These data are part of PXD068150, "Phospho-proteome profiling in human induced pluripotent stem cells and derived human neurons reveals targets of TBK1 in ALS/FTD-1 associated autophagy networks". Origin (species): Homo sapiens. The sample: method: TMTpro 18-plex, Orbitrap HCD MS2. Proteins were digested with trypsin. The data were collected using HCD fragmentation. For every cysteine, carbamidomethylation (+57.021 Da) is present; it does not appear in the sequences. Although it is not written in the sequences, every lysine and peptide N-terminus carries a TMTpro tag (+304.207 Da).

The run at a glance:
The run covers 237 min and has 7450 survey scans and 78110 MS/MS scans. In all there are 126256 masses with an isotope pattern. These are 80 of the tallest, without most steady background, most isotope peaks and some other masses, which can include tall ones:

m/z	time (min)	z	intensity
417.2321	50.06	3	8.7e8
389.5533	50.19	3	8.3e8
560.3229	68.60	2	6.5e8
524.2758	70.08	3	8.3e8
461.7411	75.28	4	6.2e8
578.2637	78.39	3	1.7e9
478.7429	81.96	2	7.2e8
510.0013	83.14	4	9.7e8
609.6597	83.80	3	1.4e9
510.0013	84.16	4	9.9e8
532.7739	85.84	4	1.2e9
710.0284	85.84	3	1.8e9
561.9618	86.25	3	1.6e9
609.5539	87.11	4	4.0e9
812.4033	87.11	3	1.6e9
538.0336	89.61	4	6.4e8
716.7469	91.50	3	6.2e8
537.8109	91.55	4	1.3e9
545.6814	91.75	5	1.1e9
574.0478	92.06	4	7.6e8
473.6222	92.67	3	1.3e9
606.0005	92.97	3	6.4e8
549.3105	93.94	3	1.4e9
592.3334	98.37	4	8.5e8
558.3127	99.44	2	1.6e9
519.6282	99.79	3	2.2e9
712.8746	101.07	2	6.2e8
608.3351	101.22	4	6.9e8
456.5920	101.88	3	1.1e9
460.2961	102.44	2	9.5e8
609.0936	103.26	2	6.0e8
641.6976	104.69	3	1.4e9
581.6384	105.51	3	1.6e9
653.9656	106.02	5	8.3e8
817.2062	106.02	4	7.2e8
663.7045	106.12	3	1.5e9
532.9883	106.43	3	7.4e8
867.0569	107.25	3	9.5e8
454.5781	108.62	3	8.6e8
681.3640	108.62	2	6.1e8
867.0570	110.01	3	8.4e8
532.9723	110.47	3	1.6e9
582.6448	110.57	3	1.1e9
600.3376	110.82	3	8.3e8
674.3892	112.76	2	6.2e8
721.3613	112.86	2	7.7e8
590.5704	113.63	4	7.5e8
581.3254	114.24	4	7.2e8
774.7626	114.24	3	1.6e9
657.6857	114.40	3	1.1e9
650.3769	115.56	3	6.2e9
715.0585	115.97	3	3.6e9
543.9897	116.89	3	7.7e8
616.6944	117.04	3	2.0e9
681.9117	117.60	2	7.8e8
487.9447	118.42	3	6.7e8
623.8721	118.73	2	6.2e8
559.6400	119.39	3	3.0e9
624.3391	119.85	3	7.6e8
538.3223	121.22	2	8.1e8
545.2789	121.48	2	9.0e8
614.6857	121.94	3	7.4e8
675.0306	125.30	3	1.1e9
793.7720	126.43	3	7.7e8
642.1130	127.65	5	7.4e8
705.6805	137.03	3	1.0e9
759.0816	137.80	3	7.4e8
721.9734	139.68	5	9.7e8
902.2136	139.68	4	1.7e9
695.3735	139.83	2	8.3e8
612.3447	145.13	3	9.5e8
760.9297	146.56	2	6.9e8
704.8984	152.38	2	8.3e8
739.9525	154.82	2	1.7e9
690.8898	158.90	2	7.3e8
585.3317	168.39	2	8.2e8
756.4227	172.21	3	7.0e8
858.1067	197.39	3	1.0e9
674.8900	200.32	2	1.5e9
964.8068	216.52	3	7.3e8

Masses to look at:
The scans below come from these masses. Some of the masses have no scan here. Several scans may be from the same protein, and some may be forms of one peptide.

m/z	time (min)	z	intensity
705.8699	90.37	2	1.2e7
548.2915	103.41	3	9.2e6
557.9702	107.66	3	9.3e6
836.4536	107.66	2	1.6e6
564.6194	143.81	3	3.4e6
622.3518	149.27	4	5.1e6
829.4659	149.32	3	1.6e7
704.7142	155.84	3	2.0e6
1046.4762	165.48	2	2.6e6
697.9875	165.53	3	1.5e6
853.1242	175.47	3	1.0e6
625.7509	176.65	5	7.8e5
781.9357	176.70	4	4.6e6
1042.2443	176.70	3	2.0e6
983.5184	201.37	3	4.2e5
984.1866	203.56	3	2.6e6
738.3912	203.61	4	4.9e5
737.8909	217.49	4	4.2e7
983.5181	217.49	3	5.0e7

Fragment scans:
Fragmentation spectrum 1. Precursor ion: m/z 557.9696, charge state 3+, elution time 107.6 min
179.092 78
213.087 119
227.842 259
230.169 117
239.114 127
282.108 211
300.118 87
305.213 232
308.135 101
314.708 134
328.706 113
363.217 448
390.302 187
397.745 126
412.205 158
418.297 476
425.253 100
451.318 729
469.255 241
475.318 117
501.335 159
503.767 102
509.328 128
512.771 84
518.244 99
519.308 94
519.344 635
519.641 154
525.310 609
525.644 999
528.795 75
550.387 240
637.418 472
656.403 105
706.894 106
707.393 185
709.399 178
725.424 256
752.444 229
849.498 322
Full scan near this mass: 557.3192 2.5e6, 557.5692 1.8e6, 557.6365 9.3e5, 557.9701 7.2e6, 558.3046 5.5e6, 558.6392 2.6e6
Matched peaks:
- 451.318: y1+
- 550.387: y2+
- 637.418: y3+
- 752.444: y4+
- 849.498: y5+
- 425.253: y5++
- 418.297: b1+
- 519.344: b2+
- 656.403: b3+
- 328.706: b3++
- 412.205: b4++
- 518.244: b6++
- 501.335: b2-H2O+
- 725.424: b4-H3PO4+
- 363.217: b4-H3PO4++
- 469.255: b6-H3PO4++
- 512.771: b7-H3PO4++
- 390.302: a1+
- 525.310: prec-H3PO4+++
- 213.087: internal PD
- 239.114: internal TH
- 282.108: internal PDS-H2O
- 300.118: internal PDS
- 305.213: whole tag
- 525.644: prec-H3PO4+++ isotope
Likeliest peptide: ITHS(+79.97)PDSVK (very strong)

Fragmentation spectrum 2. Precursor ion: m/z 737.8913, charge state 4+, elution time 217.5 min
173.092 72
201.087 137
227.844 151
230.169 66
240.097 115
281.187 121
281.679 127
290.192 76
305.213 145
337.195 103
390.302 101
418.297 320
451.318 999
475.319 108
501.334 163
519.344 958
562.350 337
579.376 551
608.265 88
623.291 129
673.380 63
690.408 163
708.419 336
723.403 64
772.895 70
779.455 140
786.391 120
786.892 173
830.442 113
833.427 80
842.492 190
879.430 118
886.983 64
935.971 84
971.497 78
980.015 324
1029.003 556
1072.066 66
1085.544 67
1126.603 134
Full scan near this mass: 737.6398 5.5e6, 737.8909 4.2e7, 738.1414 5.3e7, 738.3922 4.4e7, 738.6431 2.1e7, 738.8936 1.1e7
Matched peaks:
- 451.318: y1+
- 579.376: y2+
- 290.192: y2++
- 708.419: y3+
- 779.455: y4+
- 418.297: b1+
- 519.344: b2+
- 842.492: b5+
- 786.391: b11++
- 879.430: b12++
- 935.971: b13++
- 971.497: b14++
- 1029.003: b15++
- 1085.544: b16++
- 562.350: y2-NH3+
- 281.679: y2-NH3++
- 690.408: y3-H2O+
- 501.334: b2-H2O+
- 1126.603: b8-H3PO4+
- 830.442: b12-H3PO4++
- 886.983: b13-H3PO4++
- 980.015: b15-H3PO4++
- 1072.066: b17-H3PO4++
- 390.302: a1+
- 173.092: internal AE-CO
- 201.087: internal AE
- 305.213: whole tag
- 786.892: b11++ isotope
Likeliest peptide: LTPPESQS(+79.97)PLHWLADLAEQK (strong) / LTPPES(+79.97)QSPLHWLADLAEQK (very weak)
These differ only in where the modification sits.

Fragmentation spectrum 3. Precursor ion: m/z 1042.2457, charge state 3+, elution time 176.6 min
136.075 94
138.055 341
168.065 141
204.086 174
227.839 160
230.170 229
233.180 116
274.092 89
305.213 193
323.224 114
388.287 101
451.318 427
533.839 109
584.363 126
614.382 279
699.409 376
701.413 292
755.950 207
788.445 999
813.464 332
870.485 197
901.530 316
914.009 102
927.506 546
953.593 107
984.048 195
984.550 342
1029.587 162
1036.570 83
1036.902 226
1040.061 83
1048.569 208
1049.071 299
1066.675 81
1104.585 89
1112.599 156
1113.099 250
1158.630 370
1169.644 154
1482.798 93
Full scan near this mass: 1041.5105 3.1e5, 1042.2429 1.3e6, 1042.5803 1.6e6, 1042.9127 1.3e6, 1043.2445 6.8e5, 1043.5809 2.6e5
Matched peaks:
- 451.318: y1+
- 614.382: y2+
- 701.413: y3+
- 788.445: y4+
- 901.530: y5+
- 1029.587: y6+
- 1158.630: y7+
- 953.593: b3+
- 1066.675: b4+
- 533.839: b4++
- 584.363: b5++
- 699.409: b7++
- 755.950: b8++
- 813.464: b9++
- 870.485: b10++
- 927.506: b11++
- 984.048: b12++
- 1048.569: b13++
- 1112.599: b14++
- 1040.061: b13-NH3++
- 1036.570: prec-NH3+++
- 136.075: Y immonium
- 305.213: whole tag
- 984.550: b12++ isotope
- 1036.902: prec-NH3+++ isotope
- 1049.071: b13++ isotope
- 1113.099: b14++ isotope
Likeliest peptide: SKELTTEIDNNIEQISSYK (very strong)

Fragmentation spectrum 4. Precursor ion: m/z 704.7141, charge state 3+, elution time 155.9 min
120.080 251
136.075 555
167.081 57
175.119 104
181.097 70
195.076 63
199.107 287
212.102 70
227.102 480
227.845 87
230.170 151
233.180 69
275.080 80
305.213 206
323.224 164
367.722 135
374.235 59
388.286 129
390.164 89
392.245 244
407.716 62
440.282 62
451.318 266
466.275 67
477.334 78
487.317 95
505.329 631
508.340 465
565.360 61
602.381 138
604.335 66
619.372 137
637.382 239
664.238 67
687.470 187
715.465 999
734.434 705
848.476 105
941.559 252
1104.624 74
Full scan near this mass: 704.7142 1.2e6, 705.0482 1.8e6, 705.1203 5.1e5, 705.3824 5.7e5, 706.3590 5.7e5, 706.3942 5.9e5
Matched peaks:
- 451.318: y1+
- 508.340: y2+
- 637.382: y3+
- 734.434: y4+
- 367.722: y4++
- 848.476: y5+
- 392.245: b1+
- 505.329: b2+
- 602.381: b3+
- 715.465: b4+
- 941.559: b6+
- 1104.624: b7+
- 619.372: y3-H2O+
- 487.317: b2-H2O+
- 477.334: a2+
- 687.470: a4+
- 199.107: internal PE-CO
- 212.102: internal NP
- 227.102: internal PE
- 275.080: internal CN
- 390.164: internal PEY
- 664.238: internal PEYCN
- 136.075: Y immonium
- 305.213: whole tag
Likeliest peptide: SLPLPEYCNPEGK (very strong)

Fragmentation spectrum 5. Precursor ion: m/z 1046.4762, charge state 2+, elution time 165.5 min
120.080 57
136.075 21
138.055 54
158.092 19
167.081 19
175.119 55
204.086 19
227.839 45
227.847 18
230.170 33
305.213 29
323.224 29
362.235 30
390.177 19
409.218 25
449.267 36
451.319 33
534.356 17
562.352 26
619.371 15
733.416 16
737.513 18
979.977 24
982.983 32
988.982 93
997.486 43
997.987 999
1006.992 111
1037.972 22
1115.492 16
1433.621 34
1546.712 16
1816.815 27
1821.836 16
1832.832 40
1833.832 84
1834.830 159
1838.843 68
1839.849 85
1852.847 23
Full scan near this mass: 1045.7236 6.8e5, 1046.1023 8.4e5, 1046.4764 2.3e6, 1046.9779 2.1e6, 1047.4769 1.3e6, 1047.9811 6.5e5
Matched peaks:
- 175.119: y1+
- 409.218: y3+
- 362.235: b1+
- 449.267: b2+
- 562.352: b3+
- 619.371: b4+
- 733.416: b6+
- 158.092: y1-NH3+
- 534.356: a3+
- 997.486: prec-H3PO4++
- 120.080: F immonium
- 305.213: whole tag
Likeliest peptide: GSLGGGFS(+79.97)SGGFSGGSFSR (very weak) / GSLGGGFSS(+79.97)GGFSGGSFSR (very weak) / GSLGGGFSSGGFSGGS(+79.97)FSR (very weak) / GSLGGGFSSGGFS(+79.97)GGSFSR (very weak)
These differ only in where the modification sits.

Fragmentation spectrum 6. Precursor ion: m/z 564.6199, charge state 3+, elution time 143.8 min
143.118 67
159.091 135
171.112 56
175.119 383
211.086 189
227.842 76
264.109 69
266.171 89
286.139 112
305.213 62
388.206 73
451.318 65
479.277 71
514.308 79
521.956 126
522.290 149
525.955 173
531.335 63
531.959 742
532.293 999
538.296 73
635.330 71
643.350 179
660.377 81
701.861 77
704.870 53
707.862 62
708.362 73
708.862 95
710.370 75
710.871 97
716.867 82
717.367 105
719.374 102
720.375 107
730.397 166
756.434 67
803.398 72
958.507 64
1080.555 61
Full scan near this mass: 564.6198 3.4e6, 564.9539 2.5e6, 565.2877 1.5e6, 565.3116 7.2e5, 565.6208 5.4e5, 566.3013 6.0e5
Matched peaks:
- 175.119: y1+
- 531.335: y4+
- 266.171: y4++
- 660.377: y5+
- 479.277: b2+
- 514.308: y4-NH3+
- 643.350: y5-NH3+
- 756.434: y6-NH3+
- 635.330: b4-H3PO4+
- 531.959: prec-H3PO4+++
- 159.091: W immonium
- 305.213: whole tag
- 532.293: prec-H3PO4+++ isotope
Likeliest peptide: SSS(+79.97)SWIESLRR (weak) / SSSS(+79.97)WIESLRR (very weak)
These differ only in where the modification sits.

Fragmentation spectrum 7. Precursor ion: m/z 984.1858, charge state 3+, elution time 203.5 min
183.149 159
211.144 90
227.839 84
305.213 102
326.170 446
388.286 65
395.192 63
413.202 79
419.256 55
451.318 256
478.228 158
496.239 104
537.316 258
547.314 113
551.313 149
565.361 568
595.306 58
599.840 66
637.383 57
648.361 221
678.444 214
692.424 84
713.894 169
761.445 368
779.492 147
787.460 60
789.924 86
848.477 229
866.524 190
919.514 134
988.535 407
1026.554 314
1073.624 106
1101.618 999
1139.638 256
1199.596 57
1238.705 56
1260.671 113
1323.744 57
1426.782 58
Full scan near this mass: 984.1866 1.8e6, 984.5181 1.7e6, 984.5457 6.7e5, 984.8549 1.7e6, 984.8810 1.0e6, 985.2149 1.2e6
Matched peaks:
- 451.318: y1+
- 565.361: y2+
- 678.444: y3+
- 779.492: y4+
- 866.524: y5+
- 1026.554: y6+
- 1139.638: y7+
- 1238.705: y8+
- 1426.782: y10+
- 713.894: y10++
- 419.256: b1+
- 547.314: b2+
- 648.361: b3+
- 761.445: b4+
- 848.477: b5+
- 919.514: b6+
- 1199.596: b8+
- 988.535: b7-H3PO4+
- 1101.618: b8-H3PO4+
- 183.149: internal LP-CO
- 211.144: internal LP
- 326.170: internal PLD
- 413.202: internal PLDS
- 305.213: whole tag
Likeliest peptide: NQTLSAS(+79.97)LPLDSTVICSTINK (very strong)

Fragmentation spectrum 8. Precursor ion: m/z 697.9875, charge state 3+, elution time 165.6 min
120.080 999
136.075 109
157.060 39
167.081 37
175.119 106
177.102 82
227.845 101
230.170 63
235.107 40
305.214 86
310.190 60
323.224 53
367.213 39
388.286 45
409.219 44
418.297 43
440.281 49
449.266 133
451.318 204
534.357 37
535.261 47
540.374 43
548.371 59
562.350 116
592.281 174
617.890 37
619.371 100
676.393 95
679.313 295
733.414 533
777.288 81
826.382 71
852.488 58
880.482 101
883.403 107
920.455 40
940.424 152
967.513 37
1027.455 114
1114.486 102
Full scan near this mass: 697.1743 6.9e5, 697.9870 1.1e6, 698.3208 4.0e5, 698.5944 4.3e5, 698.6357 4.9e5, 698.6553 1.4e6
Matched peaks:
- 175.119: y1+
- 409.219: y3+
- 777.288: y7+
- 449.266: b2+
- 562.350: b3+
- 619.371: b4+
- 676.393: b5+
- 733.414: b6+
- 880.482: b7+
- 967.513: b8+
- 535.261: y5-H3PO4+
- 592.281: y6-H3PO4+
- 679.313: y7-H3PO4+
- 826.382: y8-H3PO4+
- 883.403: y9-H3PO4+
- 940.424: y10-H3PO4+
- 1027.455: y11-H3PO4+
- 1114.486: y12-H3PO4+
- 534.357: a3+
- 852.488: a7+
- 235.107: internal FS
- 120.080: F immonium
- 305.214: whole tag
Likeliest peptide: GSLGGGFSSGGFSGGS(+79.97)FSR (strong) / GSLGGGFSSGGFSGGSFS(+79.97)R (very weak)
These differ only in where the modification sits.

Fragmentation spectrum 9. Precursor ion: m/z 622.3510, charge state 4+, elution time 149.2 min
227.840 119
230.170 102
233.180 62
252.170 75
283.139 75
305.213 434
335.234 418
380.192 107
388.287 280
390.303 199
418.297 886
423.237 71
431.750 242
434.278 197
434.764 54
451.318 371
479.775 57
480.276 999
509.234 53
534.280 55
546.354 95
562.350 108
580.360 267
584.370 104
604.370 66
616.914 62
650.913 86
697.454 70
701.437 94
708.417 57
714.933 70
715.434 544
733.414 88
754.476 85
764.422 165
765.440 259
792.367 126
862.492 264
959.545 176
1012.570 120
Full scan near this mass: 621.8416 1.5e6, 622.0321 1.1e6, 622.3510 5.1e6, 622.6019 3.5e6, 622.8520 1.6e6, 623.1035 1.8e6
Matched peaks:
- 451.318: y1+
- 580.360: y2+
- 708.417: y3+
- 765.440: y4+
- 862.492: y5+
- 431.750: y5++
- 959.545: y6+
- 480.276: y6++
- 418.297: b1+
- 764.422: b8++
- 562.350: y2-H2O+
- 423.237: y5-NH3++
- 584.370: b3-H3PO4+
- 697.454: b4-H3PO4+
- 754.476: b5-H3PO4+
- 650.913: b7-H3PO4++
- 715.434: b8-H3PO4++
- 390.303: a1+
- 283.139: internal PGQ
- 380.192: internal PPGQ
- 509.234: internal PPGQE
- 604.370: internal GNK
- 733.414: internal GNKE
- 305.213: whole tag
Likeliest peptide: LPS(+79.97)LGNKEPPGQEK (very strong)

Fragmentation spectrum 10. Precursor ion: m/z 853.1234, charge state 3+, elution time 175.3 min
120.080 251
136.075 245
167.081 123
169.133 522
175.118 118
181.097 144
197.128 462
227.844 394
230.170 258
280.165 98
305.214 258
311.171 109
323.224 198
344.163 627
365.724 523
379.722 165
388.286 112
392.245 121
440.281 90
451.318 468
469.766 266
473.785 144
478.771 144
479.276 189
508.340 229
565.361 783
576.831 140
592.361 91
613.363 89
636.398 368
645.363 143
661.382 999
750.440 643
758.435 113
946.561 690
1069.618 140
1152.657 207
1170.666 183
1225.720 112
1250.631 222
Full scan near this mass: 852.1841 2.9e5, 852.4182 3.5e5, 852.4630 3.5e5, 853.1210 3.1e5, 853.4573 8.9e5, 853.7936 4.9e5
Matched peaks:
- 451.318: y1+
- 508.340: y2+
- 565.361: y3+
- 636.398: y4+
- 750.440: y5+
- 946.561: y7+
- 473.785: y7++
- 645.363: y10++
- 392.245: b1+
- 479.276: b2+
- 592.361: b3+
- 1225.720: y10-CH4SO+
- 613.363: y10-CH4SO++
- 661.382: b4-H3PO4+
- 758.435: b5-H3PO4+
- 1069.618: b8-H3PO4+
- 1170.666: b9-H3PO4+
- 1250.631: b9-H2O+
- 169.133: internal PV-CO
- 197.128: internal PV
- 311.171: internal PVN
- 344.163: internal PVM(+15.99)
- 305.214: whole tag
Likeliest peptide: SSLS(+79.97)PPTLTPVM(+15.99)PVNAGGK (very strong)

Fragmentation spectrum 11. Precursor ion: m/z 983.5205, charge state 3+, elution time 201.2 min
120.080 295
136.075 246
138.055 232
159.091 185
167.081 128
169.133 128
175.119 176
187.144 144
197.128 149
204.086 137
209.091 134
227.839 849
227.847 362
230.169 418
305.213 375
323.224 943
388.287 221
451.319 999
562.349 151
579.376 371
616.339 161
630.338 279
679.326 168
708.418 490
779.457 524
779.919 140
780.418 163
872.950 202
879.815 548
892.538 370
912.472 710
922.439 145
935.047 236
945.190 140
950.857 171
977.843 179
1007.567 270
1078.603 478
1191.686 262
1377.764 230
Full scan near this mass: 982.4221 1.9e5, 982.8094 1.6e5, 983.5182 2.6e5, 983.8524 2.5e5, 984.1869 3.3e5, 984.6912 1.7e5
Matched peaks:
- 451.319: y1+
- 579.376: y2+
- 708.418: y3+
- 779.457: y4+
- 892.538: y5+
- 1007.567: y6+
- 1078.603: y7+
- 1191.686: y8+
- 1377.764: y9+
- 562.349: y2-NH3+
- 950.857: prec-H3PO4+++
- 977.843: prec-NH3+++
- 159.091: W immonium
- 305.213: whole tag
Likeliest peptide: LT(+79.97)PPESQSPLHWLADLAEQK (weak) / LTPPESQS(+79.97)PLHWLADLAEQK (very weak) / LTPPES(+79.97)QSPLHWLADLAEQK (very weak)
These differ only in where the modification sits.

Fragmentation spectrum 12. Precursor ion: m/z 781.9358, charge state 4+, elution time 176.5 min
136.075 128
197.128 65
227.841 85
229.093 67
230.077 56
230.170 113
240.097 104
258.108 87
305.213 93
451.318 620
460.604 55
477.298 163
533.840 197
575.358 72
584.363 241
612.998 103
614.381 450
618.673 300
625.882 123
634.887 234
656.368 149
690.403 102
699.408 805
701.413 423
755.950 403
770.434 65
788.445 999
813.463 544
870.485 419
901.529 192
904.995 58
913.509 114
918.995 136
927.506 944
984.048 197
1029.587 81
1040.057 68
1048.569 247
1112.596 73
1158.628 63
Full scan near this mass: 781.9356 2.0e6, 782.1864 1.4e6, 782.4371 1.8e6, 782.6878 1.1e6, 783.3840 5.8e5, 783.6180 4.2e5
Same neutral mass as scan 3, in a different charge state and at about the same time. The peaks in common include that scan's b14++, y1+, y2+, y3+, y4+, y5+, y6+ and y7+.
Matched peaks:
- 451.318: y1+
- 614.381: y2+
- 701.413: y3+
- 788.445: y4+
- 901.529: y5+
- 1029.587: y6+
- 1158.628: y7+
- 477.298: b3++
- 533.840: b4++
- 584.363: b5++
- 634.887: b6++
- 699.408: b7++
- 755.950: b8++
- 813.463: b9++
- 870.485: b10++
- 927.506: b11++
- 984.048: b12++
- 1048.569: b13++
- 1112.596: b14++
- 770.434: y4-H2O+
- 575.358: b5-H2O++
- 625.882: b6-H2O++
- 690.403: b7-H2O++
- 918.995: b11-NH3++
- 1040.057: b13-NH3++
- 229.093: internal NN
- 230.077: internal DN
- 240.097: internal EQ-H2O
- 258.108: internal EQ
- 136.075: Y immonium
- 305.213: whole tag
Likeliest peptide: SKELTTEIDNNIEQISSYK (very strong)

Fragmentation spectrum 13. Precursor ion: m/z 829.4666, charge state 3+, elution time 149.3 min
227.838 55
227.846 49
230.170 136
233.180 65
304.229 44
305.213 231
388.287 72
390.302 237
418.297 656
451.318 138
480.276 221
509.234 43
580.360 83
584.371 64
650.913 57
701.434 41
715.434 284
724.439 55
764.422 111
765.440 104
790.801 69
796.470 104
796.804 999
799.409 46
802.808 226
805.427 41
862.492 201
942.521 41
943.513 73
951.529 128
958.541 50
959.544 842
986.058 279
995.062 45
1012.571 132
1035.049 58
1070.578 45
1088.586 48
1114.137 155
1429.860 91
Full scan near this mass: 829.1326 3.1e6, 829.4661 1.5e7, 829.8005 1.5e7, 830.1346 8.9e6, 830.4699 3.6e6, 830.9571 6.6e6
Same neutral mass as scan 9, in a different charge state and at about the same time. Shared peaks include scan 9's b1+, b8++, y1+, y2+, y4+, y5+, y6+ and y6++.
Matched peaks:
- 451.318: y1+
- 580.360: y2+
- 765.440: y4+
- 862.492: y5+
- 959.544: y6+
- 480.276: y6++
- 1088.586: y7+
- 1035.049: y13++
- 418.297: b1+
- 764.422: b8++
- 942.521: y6-NH3+
- 1070.578: y7-H2O+
- 986.058: y13-H3PO4++
- 584.371: b3-H3PO4+
- 650.913: b7-H3PO4++
- 1429.860: b8-H3PO4+
- 715.434: b8-H3PO4++
- 390.302: a1+
- 796.804: prec-H3PO4+++
- 509.234: internal PPGQE
- 305.213: whole tag
Likeliest peptide: LPS(+79.97)LGNKEPPGQEK (very strong)

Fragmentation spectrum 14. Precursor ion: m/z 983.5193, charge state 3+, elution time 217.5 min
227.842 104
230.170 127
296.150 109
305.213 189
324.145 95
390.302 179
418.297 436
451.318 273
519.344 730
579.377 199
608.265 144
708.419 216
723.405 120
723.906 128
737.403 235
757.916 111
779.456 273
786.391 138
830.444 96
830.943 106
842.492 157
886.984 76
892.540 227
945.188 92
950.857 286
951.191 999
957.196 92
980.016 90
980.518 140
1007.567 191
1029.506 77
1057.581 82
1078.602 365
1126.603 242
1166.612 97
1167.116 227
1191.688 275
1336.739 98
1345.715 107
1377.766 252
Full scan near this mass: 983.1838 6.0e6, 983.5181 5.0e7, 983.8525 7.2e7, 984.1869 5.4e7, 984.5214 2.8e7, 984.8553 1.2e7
Same neutral mass as scan 2, at another charge and at about the same time. The peaks in common include that scan's b1+, b2+, b5+, b11++, y1+, y2+, y3+ and y4+.
Matched peaks:
- 451.318: y1+
- 579.377: y2+
- 708.419: y3+
- 779.456: y4+
- 892.540: y5+
- 1007.567: y6+
- 1078.602: y7+
- 1191.688: y8+
- 1377.766: y9+
- 757.916: y10++
- 418.297: b1+
- 519.344: b2+
- 842.492: b5+
- 1057.581: b7+
- 786.391: b11++
- 1166.612: y18-H3PO4++
- 1126.603: b8-H3PO4+
- 1336.739: b10-H3PO4+
- 737.403: b11-H3PO4++
- 830.444: b12-H3PO4++
- 886.984: b13-H3PO4++
- 980.016: b15-H3PO4++
- 390.302: a1+
- 950.857: prec-H3PO4+++
- 296.150: internal HW-CO
- 324.145: internal HW
- 305.213: whole tag
- 830.943: b12-H3PO4++ isotope
- 980.518: b15-H3PO4++ isotope
- 1167.116: y18-H3PO4++ isotope
Likeliest peptide: LTPPESQS(+79.97)PLHWLADLAEQK (very strong)

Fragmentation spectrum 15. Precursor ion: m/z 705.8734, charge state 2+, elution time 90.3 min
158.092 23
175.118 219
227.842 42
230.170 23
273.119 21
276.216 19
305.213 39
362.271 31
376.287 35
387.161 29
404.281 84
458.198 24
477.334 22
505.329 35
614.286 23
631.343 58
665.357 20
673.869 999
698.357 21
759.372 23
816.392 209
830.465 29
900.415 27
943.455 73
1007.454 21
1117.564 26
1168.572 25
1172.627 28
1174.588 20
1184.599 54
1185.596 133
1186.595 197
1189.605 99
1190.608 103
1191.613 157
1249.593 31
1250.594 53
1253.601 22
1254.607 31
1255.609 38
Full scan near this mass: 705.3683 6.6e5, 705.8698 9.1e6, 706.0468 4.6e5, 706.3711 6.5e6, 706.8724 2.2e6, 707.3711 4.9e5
Matched peaks:
- 175.118: y1+
- 759.372: y6+
- 1007.454: y8+
- 404.281: b1+
- 505.329: b2+
- 158.092: y1-NH3+
- 273.119: y2-NH3+
- 387.161: y3-NH3+
- 614.286: y5-NH3+
- 943.455: y8-CH4SO+
- 830.465: b5-CH4SO+
- 376.287: a1+
- 477.334: a2+
- 673.869: prec-CH4SO++
- 305.213: whole tag
Likeliest peptide: VTM(+15.99)QNLNDR (very strong)

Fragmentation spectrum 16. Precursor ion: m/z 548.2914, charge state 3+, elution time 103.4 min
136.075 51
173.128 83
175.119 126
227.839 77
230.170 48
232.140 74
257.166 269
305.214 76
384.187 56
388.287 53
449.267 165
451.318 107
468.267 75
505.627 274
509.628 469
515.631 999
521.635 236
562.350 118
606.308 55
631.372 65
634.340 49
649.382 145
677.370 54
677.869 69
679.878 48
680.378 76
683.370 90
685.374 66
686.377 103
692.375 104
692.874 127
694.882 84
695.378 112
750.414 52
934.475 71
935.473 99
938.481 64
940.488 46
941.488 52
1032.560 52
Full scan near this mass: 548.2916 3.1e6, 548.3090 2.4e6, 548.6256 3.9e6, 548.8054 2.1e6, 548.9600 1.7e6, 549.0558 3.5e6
Matched peaks: none made
Likeliest peptide: unknown

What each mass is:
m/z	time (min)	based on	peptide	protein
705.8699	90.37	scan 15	VTM(+15.99)QNLNDR	KRT10 (or a close relative), a contaminant
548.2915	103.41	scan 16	unlabelled	-
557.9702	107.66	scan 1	ITHS(+79.97)PDSVK	JMJD1C
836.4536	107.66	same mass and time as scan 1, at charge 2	ITHS(+79.97)PDSVK	JMJD1C
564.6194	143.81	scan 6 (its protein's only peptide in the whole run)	SSS(+79.97)SWIESLRR (site uncertain)	ATP8B2 (rests on one peptide)
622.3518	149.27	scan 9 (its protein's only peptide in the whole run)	LPS(+79.97)LGNKEPPGQEK	SLC7A11 (rests on one peptide)
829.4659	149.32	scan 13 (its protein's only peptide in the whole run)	LPS(+79.97)LGNKEPPGQEK	SLC7A11 (rests on one peptide)
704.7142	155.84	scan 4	SLPLPEYCNPEGK	JMJD1C
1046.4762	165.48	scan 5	GSLGGGFS(+79.97)SGGFSGGSFSR (site uncertain)	KRT10 (or a close relative), a contaminant
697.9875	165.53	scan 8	GSLGGGFSSGGFSGGS(+79.97)FSR (site uncertain)	KRT10 (or a close relative), a contaminant
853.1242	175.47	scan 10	SSLS(+79.97)PPTLTPVM(+15.99)PVNAGGK	JMJD1C
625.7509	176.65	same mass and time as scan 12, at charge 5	SKELTTEIDNNIEQISSYK	KRT10 (or a close relative), a contaminant
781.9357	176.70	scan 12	SKELTTEIDNNIEQISSYK	KRT10 (or a close relative), a contaminant
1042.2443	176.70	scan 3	SKELTTEIDNNIEQISSYK	KRT10 (or a close relative), a contaminant
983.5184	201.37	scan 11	LT(+79.97)PPESQSPLHWLADLAEQK (site uncertain)	JMJD1C
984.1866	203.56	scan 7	NQTLSAS(+79.97)LPLDSTVICSTINK	JMJD1C
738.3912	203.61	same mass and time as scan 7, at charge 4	NQTLSAS(+79.97)LPLDSTVICSTINK	JMJD1C
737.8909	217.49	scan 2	LTPPESQS(+79.97)PLHWLADLAEQK (site uncertain)	JMJD1C
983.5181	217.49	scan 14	LTPPESQS(+79.97)PLHWLADLAEQK	JMJD1C

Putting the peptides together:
- Scans 1, 2, 4, 7, 10, 11 and 14: 5 peptides of Probable JmjC domain-containing histone demethylation protein 2C (JMJD1C, Q15652). These scans cover residues 649-657, 1225-1243, 1509-1529, 2000-2019 and 2284-2296 of its 2540 residues.
- Scans 3, 5, 8, 12 and 15: 3 peptides of Keratin, type I cytoskeletal 10 (KRT10, P13645), a common contaminant. These scans cover residues 41-59, 148-156 and 344-362 of its 584 residues. 1 of the peptides could also come from a close relative.